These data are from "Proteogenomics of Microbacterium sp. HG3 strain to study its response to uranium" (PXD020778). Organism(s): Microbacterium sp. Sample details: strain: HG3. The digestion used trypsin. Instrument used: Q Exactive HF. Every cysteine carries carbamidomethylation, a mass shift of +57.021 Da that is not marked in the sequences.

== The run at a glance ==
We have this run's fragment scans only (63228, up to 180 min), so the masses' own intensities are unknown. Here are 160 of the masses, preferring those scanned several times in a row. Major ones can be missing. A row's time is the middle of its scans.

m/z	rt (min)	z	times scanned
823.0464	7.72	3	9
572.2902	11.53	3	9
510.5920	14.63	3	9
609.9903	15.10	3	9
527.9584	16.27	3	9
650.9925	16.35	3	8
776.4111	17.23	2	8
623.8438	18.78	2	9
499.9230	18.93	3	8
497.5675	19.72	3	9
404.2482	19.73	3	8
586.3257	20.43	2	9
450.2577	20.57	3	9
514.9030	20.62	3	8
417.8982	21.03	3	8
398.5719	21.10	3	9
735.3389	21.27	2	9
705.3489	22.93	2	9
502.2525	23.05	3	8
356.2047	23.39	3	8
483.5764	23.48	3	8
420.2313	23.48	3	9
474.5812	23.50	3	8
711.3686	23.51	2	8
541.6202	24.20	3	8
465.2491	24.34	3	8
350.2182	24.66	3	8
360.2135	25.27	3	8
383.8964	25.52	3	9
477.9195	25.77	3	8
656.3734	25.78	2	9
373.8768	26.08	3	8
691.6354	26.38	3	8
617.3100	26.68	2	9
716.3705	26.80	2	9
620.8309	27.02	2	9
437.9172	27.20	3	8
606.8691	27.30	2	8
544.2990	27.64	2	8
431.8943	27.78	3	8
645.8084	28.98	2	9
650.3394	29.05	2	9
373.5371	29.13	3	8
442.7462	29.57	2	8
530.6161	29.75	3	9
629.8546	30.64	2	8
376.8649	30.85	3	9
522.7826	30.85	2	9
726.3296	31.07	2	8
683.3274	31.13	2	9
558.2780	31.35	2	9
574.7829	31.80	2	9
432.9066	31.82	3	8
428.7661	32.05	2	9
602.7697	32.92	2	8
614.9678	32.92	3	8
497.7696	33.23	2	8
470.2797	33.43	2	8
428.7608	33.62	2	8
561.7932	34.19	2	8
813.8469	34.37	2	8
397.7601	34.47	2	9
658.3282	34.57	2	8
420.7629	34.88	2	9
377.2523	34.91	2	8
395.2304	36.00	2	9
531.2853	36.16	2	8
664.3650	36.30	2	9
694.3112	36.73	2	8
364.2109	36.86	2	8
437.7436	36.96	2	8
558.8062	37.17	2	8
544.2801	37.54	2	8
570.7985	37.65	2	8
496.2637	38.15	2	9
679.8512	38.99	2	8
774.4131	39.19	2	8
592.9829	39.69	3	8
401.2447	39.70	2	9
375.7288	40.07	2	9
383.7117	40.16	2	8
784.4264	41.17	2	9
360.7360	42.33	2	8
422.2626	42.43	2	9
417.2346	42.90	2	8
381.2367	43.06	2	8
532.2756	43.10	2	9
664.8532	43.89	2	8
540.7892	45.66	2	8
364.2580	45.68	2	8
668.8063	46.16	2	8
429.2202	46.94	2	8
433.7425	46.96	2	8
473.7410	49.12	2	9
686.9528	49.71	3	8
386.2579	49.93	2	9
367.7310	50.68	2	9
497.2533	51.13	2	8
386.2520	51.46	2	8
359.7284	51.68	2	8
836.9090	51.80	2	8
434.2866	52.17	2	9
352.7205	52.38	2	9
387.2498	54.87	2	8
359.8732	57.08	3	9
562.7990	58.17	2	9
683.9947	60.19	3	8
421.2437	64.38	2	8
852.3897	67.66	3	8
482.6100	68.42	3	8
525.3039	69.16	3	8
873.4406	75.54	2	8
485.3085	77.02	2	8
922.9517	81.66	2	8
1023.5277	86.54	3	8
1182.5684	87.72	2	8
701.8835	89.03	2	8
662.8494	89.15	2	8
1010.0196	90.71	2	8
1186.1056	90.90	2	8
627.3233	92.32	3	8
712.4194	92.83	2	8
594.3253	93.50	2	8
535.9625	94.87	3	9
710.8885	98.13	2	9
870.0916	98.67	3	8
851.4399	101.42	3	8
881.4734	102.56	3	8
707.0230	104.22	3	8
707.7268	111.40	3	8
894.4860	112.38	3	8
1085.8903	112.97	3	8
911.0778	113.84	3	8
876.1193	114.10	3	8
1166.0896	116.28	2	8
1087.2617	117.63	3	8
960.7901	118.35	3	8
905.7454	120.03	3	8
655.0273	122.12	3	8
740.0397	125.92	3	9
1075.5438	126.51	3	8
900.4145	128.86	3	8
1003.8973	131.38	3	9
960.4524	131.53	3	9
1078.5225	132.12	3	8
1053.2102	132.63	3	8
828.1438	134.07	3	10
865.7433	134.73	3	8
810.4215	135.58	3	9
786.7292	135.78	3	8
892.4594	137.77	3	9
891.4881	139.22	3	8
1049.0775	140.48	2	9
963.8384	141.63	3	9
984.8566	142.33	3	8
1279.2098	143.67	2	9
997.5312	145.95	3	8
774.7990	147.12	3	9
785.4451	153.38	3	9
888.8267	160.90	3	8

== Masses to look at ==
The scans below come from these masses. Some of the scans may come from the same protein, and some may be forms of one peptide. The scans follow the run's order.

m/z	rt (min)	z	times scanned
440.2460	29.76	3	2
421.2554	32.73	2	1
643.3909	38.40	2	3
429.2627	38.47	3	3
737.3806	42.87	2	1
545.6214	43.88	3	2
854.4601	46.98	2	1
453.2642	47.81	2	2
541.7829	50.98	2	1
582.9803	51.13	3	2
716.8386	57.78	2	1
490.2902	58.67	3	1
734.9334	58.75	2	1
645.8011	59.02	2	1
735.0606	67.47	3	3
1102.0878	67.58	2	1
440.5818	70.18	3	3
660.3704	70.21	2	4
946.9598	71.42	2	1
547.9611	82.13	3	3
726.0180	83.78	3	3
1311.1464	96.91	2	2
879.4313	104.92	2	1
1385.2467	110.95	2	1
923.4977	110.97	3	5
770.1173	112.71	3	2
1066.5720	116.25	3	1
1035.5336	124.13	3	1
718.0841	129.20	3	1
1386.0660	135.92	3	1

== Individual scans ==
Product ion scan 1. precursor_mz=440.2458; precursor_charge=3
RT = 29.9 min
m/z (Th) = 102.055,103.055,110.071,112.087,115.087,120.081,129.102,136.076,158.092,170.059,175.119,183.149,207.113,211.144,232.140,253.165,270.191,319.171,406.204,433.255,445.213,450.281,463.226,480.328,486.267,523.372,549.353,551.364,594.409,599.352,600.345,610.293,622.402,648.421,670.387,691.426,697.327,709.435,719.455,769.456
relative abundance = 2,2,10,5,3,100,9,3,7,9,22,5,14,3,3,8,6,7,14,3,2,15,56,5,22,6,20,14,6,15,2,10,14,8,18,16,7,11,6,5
Peak labels: [(175.119, "y1 +R"), (232.140, "y2 +G"), (319.171, "y3 +S"), (406.204, "y4 +S"), (463.226, "y5 +G"), (610.293, "y6 +F"), (697.327, "y7 +S"), (270.191, "b2 +LR"), (480.328, "b4 +PL"), (551.364, "b5 +A"), (622.402, "b6 +A"), (709.435, "b7 +S"), (158.092, "y1-NH3"), (445.213, "y5-H2O"), (253.165, "b2-NH3"), (691.426, "b7-H2O"), (523.372, "a5"), (594.409, "a6"), (183.149, "internal PL-CO"), (211.144, "internal PL"), (112.087, "imm(R-NH3)"), (120.081, "imm(F)")]
Candidate peptides: {"LRPLAASFGSSGR": 0.99}
Probable second peptide in the scan: RVTEIAVVFKR, 3+, precursor 439.94. Ions: y3 450.281, b4 486.267, y4 549.353, b5 599.352, y5 648.421, b6 670.387, y6 719.455, b7 769.456

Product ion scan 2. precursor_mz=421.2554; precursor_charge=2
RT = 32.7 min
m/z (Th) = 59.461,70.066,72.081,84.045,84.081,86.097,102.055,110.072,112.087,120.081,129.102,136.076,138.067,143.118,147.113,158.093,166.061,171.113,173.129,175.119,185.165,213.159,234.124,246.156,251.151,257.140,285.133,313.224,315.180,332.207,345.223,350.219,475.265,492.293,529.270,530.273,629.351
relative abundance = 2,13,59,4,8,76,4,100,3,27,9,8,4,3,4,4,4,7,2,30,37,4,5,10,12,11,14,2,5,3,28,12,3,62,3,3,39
Peak labels: [(175.119, "y1 +R"), (345.223, "y3 +GI"), (492.293, "y4 +F"), (629.351, "y5 +H"), (315.180, "y5 2+"), (213.159, "b2 +VL"), (350.219, "b3 +H"), (158.093, "y1-NH3"), (475.265, "y4-NH3"), (332.207, "b3-H2O"), (185.165, "a2"), (143.118, "internal GI-CO"), (171.113, "internal GI"), (251.151, "internal LH"), (257.140, "internal HF-CO"), (285.133, "internal HF"), (72.081, "imm(V)"), (86.097, "imm(L/I)"), (110.072, "imm(H)"), (112.087, "imm(R-NH3)"), (120.081, "imm(F)")]
Candidate peptides: {"VLHFGIR": 0.98}

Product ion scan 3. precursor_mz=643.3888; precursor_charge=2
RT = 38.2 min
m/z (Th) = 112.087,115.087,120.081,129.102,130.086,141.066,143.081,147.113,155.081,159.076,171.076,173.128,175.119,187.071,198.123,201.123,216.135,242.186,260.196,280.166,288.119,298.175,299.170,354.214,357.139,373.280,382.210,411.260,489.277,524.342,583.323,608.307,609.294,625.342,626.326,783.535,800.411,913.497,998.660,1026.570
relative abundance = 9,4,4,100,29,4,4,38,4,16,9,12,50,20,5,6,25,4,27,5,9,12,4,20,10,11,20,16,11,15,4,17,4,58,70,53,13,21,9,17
Peak labels: [(147.113, "y1 +K"), (260.196, "y2 +L"), (373.280, "y3 +I"), (783.535, "y7"), (998.660, "y9 +SK"), (187.071, "b2 +GE"), (288.119, "b3 +T"), (800.411, "b8"), (913.497, "b9 +I"), (129.102, "y1-H2O"), (130.086, "y1-NH3"), (242.186, "y2-H2O"), (357.139, "b4-H2O"), (159.076, "a2"), (280.166, "internal PSL-H2O"), (298.175, "internal PSL"), (411.260, "internal PSLI"), (524.342, "internal PSLII")]
Candidate peptides: {"GETSKPSLIILK": 0.99}

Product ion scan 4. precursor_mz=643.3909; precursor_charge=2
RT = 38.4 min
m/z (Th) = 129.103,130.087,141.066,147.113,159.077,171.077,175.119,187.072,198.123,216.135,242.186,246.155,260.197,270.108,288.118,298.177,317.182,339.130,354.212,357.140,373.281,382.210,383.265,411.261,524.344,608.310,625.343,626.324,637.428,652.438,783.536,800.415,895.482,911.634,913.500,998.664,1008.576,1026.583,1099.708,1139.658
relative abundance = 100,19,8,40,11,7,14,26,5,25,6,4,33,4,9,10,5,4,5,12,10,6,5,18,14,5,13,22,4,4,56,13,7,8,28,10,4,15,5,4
The same precursor as scan 3 and at about the same time. Recurring here: scan 3's b3, b8, b9, y1, y2, y3, y7 and y9.
Peak labels: [(147.113, "y1 +K"), (260.197, "y2 +L"), (373.281, "y3 +I"), (783.536, "y7"), (911.634, "y8 +K"), (998.664, "y9 +S"), (1099.708, "y10 +T"), (187.072, "b2 +GE"), (288.118, "b3 +T"), (800.415, "b8"), (913.500, "b9 +I"), (1026.583, "b10 +I"), (1139.658, "b11 +L"), (129.103, "y1-H2O"), (130.087, "y1-NH3"), (242.186, "y2-H2O"), (383.265, "y7-H2O 2+"), (270.108, "b3-H2O"), (357.140, "b4-H2O"), (895.482, "b9-H2O"), (1008.576, "b10-H2O"), (159.077, "a2"), (198.123, "internal SK-H2O"), (216.135, "internal SK"), (298.177, "internal PSL"), (317.182, "internal TSK"), (411.261, "internal PSLI"), (524.344, "internal PSLII"), (637.428, "internal PSLIIL")]
Candidate peptides: {"GETSKPSLIILK": 0.99}

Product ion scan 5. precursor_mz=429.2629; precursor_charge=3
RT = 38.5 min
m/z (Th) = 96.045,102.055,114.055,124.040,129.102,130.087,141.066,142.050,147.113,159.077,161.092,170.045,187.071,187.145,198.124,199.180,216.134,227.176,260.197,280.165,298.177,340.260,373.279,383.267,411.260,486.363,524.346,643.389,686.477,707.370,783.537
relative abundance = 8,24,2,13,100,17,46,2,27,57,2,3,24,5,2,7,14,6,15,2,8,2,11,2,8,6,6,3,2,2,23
Same neutral mass as scan 4, at another charge and at about the same time. The peaks in common include that scan's b2, y1, y2, y3 and y7.
Peak labels: [(147.113, "y1 +K"), (260.197, "y2 +L"), (373.279, "y3 +I"), (187.145, "y3 2+"), (486.363, "y4 +I"), (686.477, "y6 +SL"), (783.537, "y7 +P"), (187.071, "b2 +GE"), (129.102, "y1-H2O"), (130.087, "y1-NH3"), (383.267, "y7-H2O 2+"), (159.077, "a2"), (643.389, "precursor 2+"), (198.124, "internal SK-H2O"), (199.180, "internal LI-CO"), (216.134, "internal SK"), (227.176, "internal LI"), (280.165, "internal PSL-H2O"), (298.177, "internal PSL"), (340.260, "internal LII"), (411.260, "internal PSLI"), (524.346, "internal PSLII"), (102.055, "imm(E)")]
Candidate peptides: {"GETSKPSLIILK": 0.99}

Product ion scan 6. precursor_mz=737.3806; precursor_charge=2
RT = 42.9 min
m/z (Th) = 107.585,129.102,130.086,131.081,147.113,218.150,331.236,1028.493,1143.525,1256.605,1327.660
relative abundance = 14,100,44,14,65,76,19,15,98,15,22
Peak labels: [(147.113, "y1 +K"), (218.150, "y2 +A"), (331.236, "y3 +I"), (1028.493, "b10"), (1143.525, "b11 +D"), (1256.605, "b12 +I"), (1327.660, "b13 +A"), (129.102, "y1-H2O"), (130.086, "y1-NH3"), (131.081, "a2")]
Candidate peptides: {"SADDLRAEAVDIAK": 0.90}

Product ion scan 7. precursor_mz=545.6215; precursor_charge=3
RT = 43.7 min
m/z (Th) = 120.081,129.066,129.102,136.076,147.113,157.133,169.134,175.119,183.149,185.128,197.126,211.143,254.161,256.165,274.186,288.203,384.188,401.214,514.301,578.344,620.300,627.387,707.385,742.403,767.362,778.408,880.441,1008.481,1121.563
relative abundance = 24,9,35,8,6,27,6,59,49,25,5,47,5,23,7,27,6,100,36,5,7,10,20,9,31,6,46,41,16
Peak labels: [(175.119, "y1 +R"), (401.214, "y3 +PE"), (514.301, "y4 +L"), (627.387, "y5 +L"), (742.403, "y6 +D"), (129.066, "b2 +GA"), (578.344, "b6"), (707.385, "b7 +E"), (778.408, "b8 +A"), (1008.481, "b10 +DD"), (1121.563, "b11 +L"), (384.188, "y3-NH3"), (183.149, "internal LP-CO"), (211.143, "internal LP"), (254.161, "internal PR")]
Candidate peptides: {"GAPRPVEADDLLPER": 0.99}

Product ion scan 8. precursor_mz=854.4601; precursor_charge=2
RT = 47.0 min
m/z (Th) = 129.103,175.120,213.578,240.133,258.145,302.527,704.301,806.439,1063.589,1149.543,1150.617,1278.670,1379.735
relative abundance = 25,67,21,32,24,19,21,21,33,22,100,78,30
Peak labels: [(175.120, "y1 +R"), (806.439, "y6"), (1063.589, "y9 +GLS"), (1150.617, "y10 +S"), (1278.670, "y12 +GA"), (1379.735, "y13 +T"), (258.145, "b3 +LSG"), (240.133, "b3-H2O")]
Candidate peptides: {"LSGATGASGLSFDQLKR": 0.90}

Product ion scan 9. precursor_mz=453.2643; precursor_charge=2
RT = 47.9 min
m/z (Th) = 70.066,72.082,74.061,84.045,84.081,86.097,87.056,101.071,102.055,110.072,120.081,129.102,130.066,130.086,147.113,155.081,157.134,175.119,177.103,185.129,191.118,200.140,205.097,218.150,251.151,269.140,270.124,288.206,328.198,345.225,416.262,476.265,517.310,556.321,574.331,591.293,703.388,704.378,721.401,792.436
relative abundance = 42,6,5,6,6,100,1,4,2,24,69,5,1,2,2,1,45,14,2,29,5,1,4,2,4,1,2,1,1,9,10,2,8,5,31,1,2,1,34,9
Peak labels: [(175.119, "y1 +R"), (288.206, "y2 +L"), (345.225, "y3 +G"), (416.262, "y4 +A"), (517.310, "y5 +T"), (574.331, "y6 +G"), (721.401, "y7 +F"), (792.436, "y8 +A"), (185.129, "b2 +LA"), (328.198, "y3-NH3"), (556.321, "y6-H2O"), (703.388, "y7-H2O"), (704.378, "y7-NH3"), (157.134, "a2"), (177.103, "internal FG-CO"), (205.097, "internal FG"), (74.061, "imm(T)"), (86.097, "imm(L/I)"), (120.081, "imm(F)")]
Candidate peptides: {"LAFGTAGLR": 0.99}

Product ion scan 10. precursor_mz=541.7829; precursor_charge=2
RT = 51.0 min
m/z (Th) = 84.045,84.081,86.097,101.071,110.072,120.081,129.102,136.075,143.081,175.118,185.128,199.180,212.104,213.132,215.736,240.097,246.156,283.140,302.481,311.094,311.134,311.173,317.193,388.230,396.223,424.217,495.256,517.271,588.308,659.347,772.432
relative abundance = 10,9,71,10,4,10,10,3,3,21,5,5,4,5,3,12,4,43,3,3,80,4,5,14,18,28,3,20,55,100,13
Peak labels: [(175.118, "y1 +R"), (246.156, "y2 +A"), (317.193, "y3 +A"), (388.230, "y4 +A"), (517.271, "y5 +E"), (588.308, "y6 +A"), (659.347, "y7 +A"), (772.432, "y8 +L"), (240.097, "b3 +[Gln->pyro-Glu]-QGA"), (311.134, "b4 +A"), (424.217, "b5 +L"), (495.256, "b6 +A"), (84.045, "a1"), (212.104, "a3"), (283.140, "a4"), (396.223, "a5"), (143.081, "internal AA"), (185.128, "internal AL"), (86.097, "imm(L/I)"), (101.071, "imm(Q)")]
Candidate peptides: {"[Gln->pyro-Glu]-QGAALAAEAAAR": 0.99}

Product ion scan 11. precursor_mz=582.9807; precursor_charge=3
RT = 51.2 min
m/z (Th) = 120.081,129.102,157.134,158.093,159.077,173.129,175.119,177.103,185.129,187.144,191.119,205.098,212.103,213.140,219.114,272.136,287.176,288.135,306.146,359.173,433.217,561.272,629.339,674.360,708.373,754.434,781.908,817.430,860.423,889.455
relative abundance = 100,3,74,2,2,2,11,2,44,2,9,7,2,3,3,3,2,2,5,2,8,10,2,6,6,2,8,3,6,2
Peak labels: [(175.119, "y1 +R"), (433.217, "y4 +GSN"), (561.272, "y6 +GA"), (674.360, "y7 +L"), (860.423, "y9 +GE"), (629.339, "y13 2+"), (708.373, "y15 2+ +GT"), (781.908, "y16 2+ +F"), (817.430, "y17 2+ +A"), (185.129, "b2 +LA"), (158.093, "y1-NH3"), (272.136, "y2-NH3"), (359.173, "y3-NH3"), (157.134, "a2"), (159.077, "internal GT"), (177.103, "internal FG-CO"), (191.119, "internal AF-CO"), (205.098, "internal FG"), (219.114, "internal AF"), (288.135, "internal FGT-H2O"), (306.146, "internal FGT"), (120.081, "imm(F)")]
Candidate peptides: {"LAFGTAGLRGELGAGSNR": 0.99}

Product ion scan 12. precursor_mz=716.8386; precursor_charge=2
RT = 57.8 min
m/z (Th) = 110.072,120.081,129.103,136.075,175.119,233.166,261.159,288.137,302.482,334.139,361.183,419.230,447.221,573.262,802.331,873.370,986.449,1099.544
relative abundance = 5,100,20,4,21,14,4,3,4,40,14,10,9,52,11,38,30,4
Peak labels: [(175.119, "y1 +R"), (361.183, "y3 +AD"), (573.262, "y5 +PD"), (802.331, "y7 +ND"), (873.370, "y8 +A"), (986.449, "y9 +L"), (1099.544, "y10 +I"), (334.139, "b3 +ADF"), (447.221, "b4 +I"), (419.230, "a4"), (233.166, "internal FI-CO"), (261.159, "internal FI"), (120.081, "imm(F)")]
Candidate peptides: {"ADFILANDPDADR": 0.99}

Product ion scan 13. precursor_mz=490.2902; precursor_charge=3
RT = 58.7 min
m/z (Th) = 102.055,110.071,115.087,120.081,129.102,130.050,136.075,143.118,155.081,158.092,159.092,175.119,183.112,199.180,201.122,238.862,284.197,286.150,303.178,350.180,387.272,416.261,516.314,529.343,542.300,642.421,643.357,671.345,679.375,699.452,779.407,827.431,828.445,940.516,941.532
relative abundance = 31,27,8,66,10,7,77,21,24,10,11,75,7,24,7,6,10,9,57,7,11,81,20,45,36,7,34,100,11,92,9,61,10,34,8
Peak labels: [(175.119, "y1 +R"), (303.178, "y3 +GA"), (416.261, "y4 +L"), (529.343, "y5 +L"), (642.421, "y6 +L"), (699.452, "y7 +G"), (542.300, "b5"), (671.345, "b6 +E"), (827.431, "b8 +VG"), (940.516, "b9 +L"), (158.092, "y1-NH3"), (286.150, "y3-NH3"), (284.197, "internal GLL"), (102.055, "imm(E)")]
Candidate peptides: {"RLTGNEVGLLLGAR": 0.99}

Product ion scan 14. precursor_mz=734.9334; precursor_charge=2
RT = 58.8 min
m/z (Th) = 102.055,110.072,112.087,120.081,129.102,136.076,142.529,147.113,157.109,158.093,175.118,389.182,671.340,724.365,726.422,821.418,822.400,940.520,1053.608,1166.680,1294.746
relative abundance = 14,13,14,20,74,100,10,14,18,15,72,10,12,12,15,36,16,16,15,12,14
The same neutral mass as scan 13, at another charge and at about the same time. Shared peaks include that scan's b6, b9 and y1.
Peak labels: [(175.118, "y1 +R"), (671.340, "b6"), (940.520, "b9 +VGL"), (1053.608, "b10 +L"), (1166.680, "b11 +L"), (1294.746, "b13 +GA"), (157.109, "y1-H2O"), (158.093, "y1-NH3"), (726.422, "precursor-NH3 2+"), (102.055, "imm(E)"), (112.087, "imm(R-NH3)")]
Candidate peptides: {"RLTGNEVGLLLGAR": 0.90}

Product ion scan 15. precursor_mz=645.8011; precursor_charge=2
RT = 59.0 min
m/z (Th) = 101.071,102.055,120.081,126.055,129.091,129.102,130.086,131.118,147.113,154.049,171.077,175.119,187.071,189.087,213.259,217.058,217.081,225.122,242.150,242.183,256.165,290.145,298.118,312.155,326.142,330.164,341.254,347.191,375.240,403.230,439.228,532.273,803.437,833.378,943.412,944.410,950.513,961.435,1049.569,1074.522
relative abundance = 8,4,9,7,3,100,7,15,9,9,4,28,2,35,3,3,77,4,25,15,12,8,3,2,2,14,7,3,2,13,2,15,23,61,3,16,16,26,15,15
Peak labels: [(175.119, "y1 +R"), (290.145, "y2 +D"), (403.230, "y3 +I"), (532.273, "y4 +E"), (833.378, "y6 +WD"), (961.435, "y7 +Q"), (1074.522, "y8 +L"), (217.081, "b2 +SE"), (330.164, "b3 +L"), (944.410, "y7-NH3"), (312.155, "b3-H2O"), (189.087, "a2"), (242.150, "internal LQ"), (101.071, "imm(Q)"), (102.055, "imm(E)")]
Candidate peptides: {"SELQWDEIDR": 0.99}

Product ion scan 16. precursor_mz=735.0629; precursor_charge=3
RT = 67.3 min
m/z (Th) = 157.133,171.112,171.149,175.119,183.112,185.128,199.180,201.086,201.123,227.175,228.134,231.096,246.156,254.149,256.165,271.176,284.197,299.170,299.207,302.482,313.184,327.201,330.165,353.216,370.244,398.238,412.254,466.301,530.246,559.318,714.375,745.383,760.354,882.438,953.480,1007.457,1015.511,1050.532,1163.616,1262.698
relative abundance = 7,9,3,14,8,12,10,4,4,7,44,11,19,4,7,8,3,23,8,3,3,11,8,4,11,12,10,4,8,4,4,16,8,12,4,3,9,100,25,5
Peak labels: [(175.119, "y1 +R"), (246.156, "y2 +A"), (559.318, "y5 +AIE"), (745.383, "y7 +GE"), (882.438, "y8 +H"), (953.480, "y9 +A"), (1050.532, "y10 +P"), (1163.616, "y11 +L"), (228.134, "b3 +AGV"), (327.201, "b4 +V"), (398.238, "b5 +A"), (299.207, "a4"), (370.244, "a5"), (157.133, "internal AL-CO"), (171.112, "internal VA"), (185.128, "internal AL"), (201.086, "internal AE"), (231.096, "internal ET"), (256.165, "internal GVV"), (284.197, "internal VAL"), (330.165, "internal TEV")]
Candidate peptides: {"AGVVALAETEVLPAHGEAIEAR": 0.99}

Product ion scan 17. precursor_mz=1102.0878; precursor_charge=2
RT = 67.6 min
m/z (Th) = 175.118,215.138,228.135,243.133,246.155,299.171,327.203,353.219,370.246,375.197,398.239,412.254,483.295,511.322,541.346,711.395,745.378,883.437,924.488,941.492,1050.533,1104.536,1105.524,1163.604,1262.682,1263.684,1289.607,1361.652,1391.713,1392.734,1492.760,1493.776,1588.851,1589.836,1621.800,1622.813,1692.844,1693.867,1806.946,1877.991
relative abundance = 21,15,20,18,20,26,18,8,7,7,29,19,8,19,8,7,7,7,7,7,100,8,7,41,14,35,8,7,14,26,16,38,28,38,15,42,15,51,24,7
Same neutral mass as scan 16, in a different charge state and at about the same time. Recurring here: scan 16's b3, b4, b5, y1, y2, y7, y10 and y11.
Peak labels: [(175.118, "y1 +R"), (246.155, "y2 +A"), (375.197, "y3 +E"), (745.378, "y7"), (1050.533, "y10 +PAH"), (1163.604, "y11 +L"), (1262.682, "y12 +V"), (1391.713, "y13 +E"), (1492.760, "y14 +T"), (1621.800, "y15 +E"), (1692.844, "y16 +A"), (228.135, "b3 +AGV"), (327.203, "b4 +V"), (398.239, "b5 +A"), (511.322, "b6 +L"), (711.395, "b8 +AE"), (941.492, "b10 +TE"), (370.246, "a5"), (215.138, "internal IE-CO"), (243.133, "internal IE")]
Candidate peptides: {"AGVVALAETEVLPAHGEAIEAR": 0.99}

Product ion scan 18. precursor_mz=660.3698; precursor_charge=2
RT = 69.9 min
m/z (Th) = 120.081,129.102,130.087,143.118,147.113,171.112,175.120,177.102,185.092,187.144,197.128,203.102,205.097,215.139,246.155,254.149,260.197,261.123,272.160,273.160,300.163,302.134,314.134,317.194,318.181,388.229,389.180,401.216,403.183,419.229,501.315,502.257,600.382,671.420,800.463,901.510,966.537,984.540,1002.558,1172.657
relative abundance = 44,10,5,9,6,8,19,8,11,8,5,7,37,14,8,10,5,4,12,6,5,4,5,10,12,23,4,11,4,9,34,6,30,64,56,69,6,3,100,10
Peak labels: [(175.120, "y1 +R"), (246.155, "y2 +A"), (317.194, "y3 +A"), (388.229, "y4 +A"), (501.315, "y5 +I"), (600.382, "y6 +V"), (671.420, "y7 +A"), (800.463, "y8 +E"), (901.510, "y9 +T"), (1002.558, "y10 +T"), (1172.657, "y12 +GI"), (205.097, "b2 +FG"), (318.181, "b3 +I"), (419.229, "b4 +T"), (984.540, "y10-H2O"), (401.216, "b4-H2O"), (177.102, "a2"), (143.118, "internal GI-CO"), (171.112, "internal GI"), (185.092, "internal TT-H2O"), (187.144, "internal IT-CO"), (197.128, "internal IT-H2O"), (203.102, "internal TT"), (215.139, "internal IT"), (254.149, "internal GIT-H2O"), (272.160, "internal GIT"), (302.134, "internal TEA"), (403.183, "internal TTEA"), (120.081, "imm(F)")]
Candidate peptides: {"FGITTEAVIAAAR": 0.99}

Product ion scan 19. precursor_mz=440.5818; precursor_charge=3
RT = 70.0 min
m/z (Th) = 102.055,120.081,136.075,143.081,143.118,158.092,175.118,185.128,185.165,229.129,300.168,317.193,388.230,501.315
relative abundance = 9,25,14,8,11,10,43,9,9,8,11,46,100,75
The same neutral mass as scan 18, at another charge and at about the same time. Recurring here: that scan's y1, y3, y4 and y5.
Peak labels: [(175.118, "y1 +R"), (317.193, "y3 +AA"), (388.230, "y4 +A"), (501.315, "y5 +I"), (158.092, "y1-NH3"), (229.129, "y2-NH3"), (300.168, "b3-H2O"), (143.081, "internal AA"), (185.128, "internal IA"), (102.055, "imm(E)"), (120.081, "imm(F)")]
Candidate peptides: {"FGITTEAVIAAAR": 0.90}

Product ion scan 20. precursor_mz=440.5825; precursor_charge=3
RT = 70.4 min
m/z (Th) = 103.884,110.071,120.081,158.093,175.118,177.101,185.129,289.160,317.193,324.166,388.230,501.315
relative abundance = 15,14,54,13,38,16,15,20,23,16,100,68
Same neutral mass as scan 18, at another charge and at about the same time. Recurring here: scan 18's y1, y3, y4 and y5.
Peak labels: [(175.118, "y1 +R"), (317.193, "y3 +AA"), (388.230, "y4 +A"), (501.315, "y5 +I"), (158.093, "y1-NH3"), (177.101, "a2"), (185.129, "internal IA"), (120.081, "imm(F)")]
Candidate peptides: {"FGITTEAVIAAAR": 0.90}

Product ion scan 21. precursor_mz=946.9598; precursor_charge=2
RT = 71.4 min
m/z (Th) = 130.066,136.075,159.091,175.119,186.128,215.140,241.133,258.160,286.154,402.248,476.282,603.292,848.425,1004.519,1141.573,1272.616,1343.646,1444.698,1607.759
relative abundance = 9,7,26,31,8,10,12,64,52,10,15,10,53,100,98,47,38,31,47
Peak labels: [(175.119, "y1 +R"), (476.282, "y4 +TLS"), (848.425, "y7 +GWE"), (1004.519, "y9 +GV"), (1141.573, "y10 +H"), (1272.616, "y11 +M"), (1343.646, "y12 +A"), (1444.698, "y13 +T"), (1607.759, "y14 +Y"), (286.154, "b2 +WV"), (603.292, "b5-H2O"), (258.160, "a2"), (215.140, "internal TL"), (136.075, "imm(Y)"), (159.091, "imm(W)")]
Candidate peptides: {"WVYTAMHGVGWETLSR": 0.99}

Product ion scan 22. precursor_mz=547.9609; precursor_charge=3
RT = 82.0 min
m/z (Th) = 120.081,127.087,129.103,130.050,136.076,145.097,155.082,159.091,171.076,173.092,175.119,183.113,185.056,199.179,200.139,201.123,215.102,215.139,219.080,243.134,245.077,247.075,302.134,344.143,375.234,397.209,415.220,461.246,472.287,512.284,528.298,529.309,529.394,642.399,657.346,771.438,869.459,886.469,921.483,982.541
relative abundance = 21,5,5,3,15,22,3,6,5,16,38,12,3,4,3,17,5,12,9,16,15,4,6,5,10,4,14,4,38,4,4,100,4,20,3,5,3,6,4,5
Peak labels: [(175.119, "y1 +R"), (375.234, "y3 +SL"), (472.287, "y4 +P"), (529.309, "y5 +G"), (642.399, "y6 +I"), (771.438, "y7 +E"), (886.469, "y8 +D"), (173.092, "b2 +TA"), (415.220, "b4 +IE"), (528.298, "b5 +L"), (657.346, "b6 +E"), (512.284, "y5-NH3"), (155.082, "b2-H2O"), (397.209, "b4-H2O"), (145.097, "a2"), (183.113, "internal SL-H2O"), (201.123, "internal SL"), (215.102, "internal VD"), (215.139, "internal IE-CO"), (243.134, "internal IE"), (245.077, "internal DE"), (344.143, "internal EVD")]
Candidate peptides: {"TAIELEVDEIGPSLR": 0.99}

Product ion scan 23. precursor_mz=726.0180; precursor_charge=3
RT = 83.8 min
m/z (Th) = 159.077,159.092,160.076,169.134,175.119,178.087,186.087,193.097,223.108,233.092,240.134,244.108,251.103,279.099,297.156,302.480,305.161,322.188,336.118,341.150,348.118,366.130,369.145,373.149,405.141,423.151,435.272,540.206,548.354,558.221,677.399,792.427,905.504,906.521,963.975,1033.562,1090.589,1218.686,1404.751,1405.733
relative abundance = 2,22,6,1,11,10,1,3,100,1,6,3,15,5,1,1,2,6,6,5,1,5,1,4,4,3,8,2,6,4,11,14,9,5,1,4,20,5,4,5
Peak labels: [(175.119, "y1 +R"), (322.188, "y2 +F"), (435.272, "y3 +I"), (548.354, "y4 +I"), (677.399, "y5 +E"), (792.427, "y6 +D"), (905.504, "y7 +I"), (1033.562, "y8 +Q"), (1090.589, "y9 +G"), (1218.686, "y10 +K"), (1404.751, "y12 +GE"), (251.103, "b2 +SY"), (366.130, "b3 +D"), (423.151, "b4 +G"), (305.161, "y2-NH3"), (233.092, "b2-H2O"), (348.118, "b3-H2O"), (405.141, "b4-H2O"), (223.108, "a2"), (186.087, "internal GQ"), (244.108, "internal WG"), (279.099, "internal YD"), (336.118, "internal YDG"), (373.149, "internal WGE"), (159.092, "imm(W)")]
Candidate peptides: {"SYDGYWGEKGQIDEIIFR": 0.99}

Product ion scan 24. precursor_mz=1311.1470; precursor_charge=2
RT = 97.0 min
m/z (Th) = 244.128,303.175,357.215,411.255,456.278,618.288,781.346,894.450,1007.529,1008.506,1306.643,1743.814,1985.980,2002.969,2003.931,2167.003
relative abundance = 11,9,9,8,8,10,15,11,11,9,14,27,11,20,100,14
Peak labels: [(303.175, "y2 +QR"), (618.288, "y5 +GEE"), (781.346, "y6 +Y"), (1007.529, "y8 +LL"), (1306.643, "y11 +GEI"), (2002.969, "y17"), (357.215, "b4"), (456.278, "b5 +V"), (1985.980, "b18-H2O"), (244.128, "internal SGV")]
Candidate peptides: {"VLSGVYPYGTYDGEILLYGEEQR": 0.45, "VLSGVYPYGSYEGEILLYGEEQR": 0.45}

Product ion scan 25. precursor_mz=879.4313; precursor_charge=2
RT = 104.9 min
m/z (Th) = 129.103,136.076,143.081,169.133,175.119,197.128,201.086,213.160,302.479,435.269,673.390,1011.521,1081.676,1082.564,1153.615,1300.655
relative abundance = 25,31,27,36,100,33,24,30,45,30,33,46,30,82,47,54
Peak labels: [(175.119, "y1 +R"), (435.269, "y3 +FL"), (1011.521, "y8"), (1082.564, "y9 +A"), (1153.615, "y10 +A"), (1300.655, "y11 +F"), (143.081, "b2 +AA"), (201.086, "internal AE"), (136.076, "imm(Y)")]
Candidate peptides: {"AAEDAFAAGQYLDFLR": 0.90}

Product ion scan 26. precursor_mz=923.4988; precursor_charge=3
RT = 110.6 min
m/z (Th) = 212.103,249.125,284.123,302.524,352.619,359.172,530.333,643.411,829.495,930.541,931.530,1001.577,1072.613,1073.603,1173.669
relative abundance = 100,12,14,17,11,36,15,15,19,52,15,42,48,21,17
Peak labels: [(530.333, "y4"), (643.411, "y5 +L"), (829.495, "y6 +W"), (930.541, "y7 +T"), (1001.577, "y8 +A"), (1072.613, "y9 +A"), (1173.669, "y10 +T"), (212.103, "internal PN"), (249.125, "internal FT"), (284.123, "internal PAD"), (359.172, "internal PNF")]
Candidate peptides: {"AIPNFTVVRPADANETAATWLEILR": 0.90}

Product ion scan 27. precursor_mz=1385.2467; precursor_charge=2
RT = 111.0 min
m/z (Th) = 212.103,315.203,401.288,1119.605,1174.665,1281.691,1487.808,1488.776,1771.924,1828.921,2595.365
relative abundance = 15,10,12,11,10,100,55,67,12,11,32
Peak labels: [(401.288, "y3 +ILR"), (1487.808, "y13"), (1281.691, "b12"), (212.103, "internal PN")]
Candidate peptides: {"AIPNFTVVRPADANETAATWLEILR as its M+1 isotope": 0.55}

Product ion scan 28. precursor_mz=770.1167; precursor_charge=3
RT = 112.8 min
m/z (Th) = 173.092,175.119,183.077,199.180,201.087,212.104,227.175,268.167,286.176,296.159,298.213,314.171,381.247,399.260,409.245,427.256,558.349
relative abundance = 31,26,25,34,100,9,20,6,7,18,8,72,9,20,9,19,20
Peak labels: [(175.119, "y1 +R"), (558.349, "y4 +QVR"), (201.087, "b2 +EA"), (314.171, "b3 +L"), (427.256, "b4 +I"), (183.077, "b2-H2O"), (296.159, "b3-H2O"), (409.245, "b4-H2O"), (173.092, "a2"), (286.176, "a3"), (399.260, "a4"), (199.180, "internal LI-CO"), (227.175, "internal LI"), (298.213, "internal ALI")]
Candidate peptides: {"EALILQTALILGSIGAADQVRR": 0.60}

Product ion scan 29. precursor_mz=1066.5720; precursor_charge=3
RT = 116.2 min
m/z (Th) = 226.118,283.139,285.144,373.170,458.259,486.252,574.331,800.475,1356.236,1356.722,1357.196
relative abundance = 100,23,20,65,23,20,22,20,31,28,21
Peak labels: [(800.475, "y6"), (458.259, "y7 2+ +D"), (1356.236, "y25 2+"), (373.170, "b4"), (486.252, "b5 +L"), (226.118, "internal PQ"), (283.139, "internal PQG")]
Candidate peptides: {"SEVGLPQGPLGSDVLASAYLVDIDQELVRR as its M+1 isotope": 0.60}

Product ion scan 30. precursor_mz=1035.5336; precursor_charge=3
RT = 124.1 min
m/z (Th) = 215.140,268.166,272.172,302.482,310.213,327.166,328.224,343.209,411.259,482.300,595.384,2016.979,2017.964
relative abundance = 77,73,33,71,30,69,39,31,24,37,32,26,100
Peak labels: [(272.172, "y2 +PR"), (343.209, "y3 +A"), (2016.979, "y18"), (215.140, "b2 +TL"), (328.224, "b3 +L"), (310.213, "b3-H2O"), (482.300, "b5-H2O"), (595.384, "b6-H2O"), (327.166, "internal PTGA")]
Candidate peptides: {"TLLATLPTGAFPGVDTTDVYEFLEAHAPR as its M+2 isotope": 0.60}

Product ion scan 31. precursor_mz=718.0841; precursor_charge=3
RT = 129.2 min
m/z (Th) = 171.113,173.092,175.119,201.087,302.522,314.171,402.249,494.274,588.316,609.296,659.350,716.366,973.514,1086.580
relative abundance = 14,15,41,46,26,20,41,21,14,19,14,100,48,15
Peak labels: [(175.119, "y1 +R"), (402.249, "y3 +QV"), (588.316, "y5 +AD"), (659.350, "y6 +A"), (716.366, "y7 +G"), (973.514, "y10 +GSI"), (1086.580, "y11 +L"), (201.087, "b2 +EA"), (314.171, "b3 +L"), (173.092, "a2"), (171.113, "internal LG")]
Candidate peptides: {"EALILQTALILGSIGAADQVR": 0.90}

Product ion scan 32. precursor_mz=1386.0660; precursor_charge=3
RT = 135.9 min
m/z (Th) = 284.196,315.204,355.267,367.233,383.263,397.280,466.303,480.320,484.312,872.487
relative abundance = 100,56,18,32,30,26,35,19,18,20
Peak labels: [(315.204, "y3 +PAK"), (872.487, "y8"), (284.196, "b3 +VLA"), (383.263, "b4 +V"), (355.267, "a4"), (397.280, "internal LAVL")]
Candidate peptides: {"VLAVLTPEDFGEQNVQAFGLDKGENIVAVIDVLDVMPAK as its M+2 isotope": 0.45, "VLAVLTPEDFGEQNVQAFGLDKGEN[Deamidated]IVAVIDVLDVMPAK as its M+1 isotope": 0.05, "VLAVLTPEDFGEQN[Deamidated]VQAFGLDKGENIVAVIDVLDVMPAK as its M+1 isotope": 0.05}

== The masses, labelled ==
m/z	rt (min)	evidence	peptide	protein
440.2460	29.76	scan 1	LRPLAASFGSSGR	-
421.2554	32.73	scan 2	VLHFGIR	Transketolase (A0A4Y4BAK9)
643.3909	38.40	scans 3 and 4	GETSKPSLIILK	a variant or close relative of Transketolase (A0A4Y4BAK9)
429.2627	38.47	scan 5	GETSKPSLIILK	a variant or close relative of Transketolase (A0A4Y4BAK9)
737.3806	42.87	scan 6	SADDLRAEAVDIAK	-
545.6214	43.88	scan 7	GAPRPVEADDLLPER	Helix-turn-helix domain-containing protein (A0AAJ6ARS0)
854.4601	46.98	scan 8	LSGATGASGLSFDQLKR	-
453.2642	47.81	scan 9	LAFGTAGLR	Phosphomannomutase (A0A4Y4B3D1)
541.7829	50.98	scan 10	[Gln->pyro-Glu]-QGAALAAEAAAR	-
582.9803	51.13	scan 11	LAFGTAGLRGELGAGSNR	Phosphomannomutase (A0A4Y4B3D1)
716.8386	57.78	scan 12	ADFILANDPDADR	Phosphomannomutase (A0A4Y4B3D1)
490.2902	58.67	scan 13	RLTGNEVGLLLGAR	Phosphomannomutase (A0A4Y4B3D1)
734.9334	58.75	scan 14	RLTGNEVGLLLGAR	Phosphomannomutase (A0A4Y4B3D1)
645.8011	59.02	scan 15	SELQWDEIDR	Transketolase (A0A4Y4BAK9)
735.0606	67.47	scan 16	AGVVALAETEVLPAHGEAIEAR	-
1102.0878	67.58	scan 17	AGVVALAETEVLPAHGEAIEAR	-
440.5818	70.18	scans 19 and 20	FGITTEAVIAAAR	Transketolase (A0A4Y4BAK9)
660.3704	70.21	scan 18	FGITTEAVIAAAR	Transketolase (A0A4Y4BAK9)
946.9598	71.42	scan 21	WVYTAMHGVGWETLSR	Phosphomannomutase (A0A4Y4B3D1)
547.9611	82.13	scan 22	TAIELEVDEIGPSLR	Single-stranded DNA-binding protein (A0ACD4B6E4)
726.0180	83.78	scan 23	SYDGYWGEKGQIDEIIFR	-
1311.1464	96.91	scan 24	VLSGVYPYGTYDGEILLYGEEQR (only a guess)	gguA, if the peptide is right
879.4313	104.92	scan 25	AAEDAFAAGQYLDFLR	-
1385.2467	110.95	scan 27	AIPNFTVVRPADANETAATWLEILR as its M+1 isotope (uncertain)	Transketolase (A0A4Y4BAK9), if the peptide is right
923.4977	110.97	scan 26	AIPNFTVVRPADANETAATWLEILR	Transketolase (A0A4Y4BAK9)
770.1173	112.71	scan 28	EALILQTALILGSIGAADQVRR (uncertain)	Helix-turn-helix domain-containing protein (A0AAJ6ARS0), if the peptide is right
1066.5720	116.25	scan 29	SEVGLPQGPLGSDVLASAYLVDIDQELVRR as its M+1 isotope (uncertain)	-
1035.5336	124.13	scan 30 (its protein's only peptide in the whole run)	TLLATLPTGAFPGVDTTDVYEFLEAHAPR as its M+2 isotope (uncertain)	HTH cro/C1-type domain-containing protein (A0A4Y4B4X3), if the peptide is right (rests on one peptide)
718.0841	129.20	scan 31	EALILQTALILGSIGAADQVR	Helix-turn-helix domain-containing protein (A0AAJ6ARS0)
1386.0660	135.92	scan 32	VLAVLTPEDFGEQNVQAFGLDKGENIVAVIDVLDVMPAK as its M+2 isotope (only a guess)	-

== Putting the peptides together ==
- Scans 2, 3, 4, 5, 15, 18, 19, 20 and 26: 5 peptides of Transketolase (MLI01_27340, A0A4Y4BAK9, Microbacterium maritypicum) or of its close relatives. Scan 27 may belong here too.
- Scans 7 and 31: 2 peptides of Helix-turn-helix domain-containing protein (PWF71_07525, A0AAJ6ARS0, Microbacterium maritypicum). These scans cover residues 279-293 and 368-388 of its 398 residues. Scan 28 may belong here too.
- Scans 9, 11, 12, 13, 14 and 21: 5 peptides of Phosphomannomutase (MLI01_12000, A0A4Y4B3D1, Microbacterium maritypicum). These scans cover residues 51-68, 236-251, 300-312 and 328-341 of its 556 residues.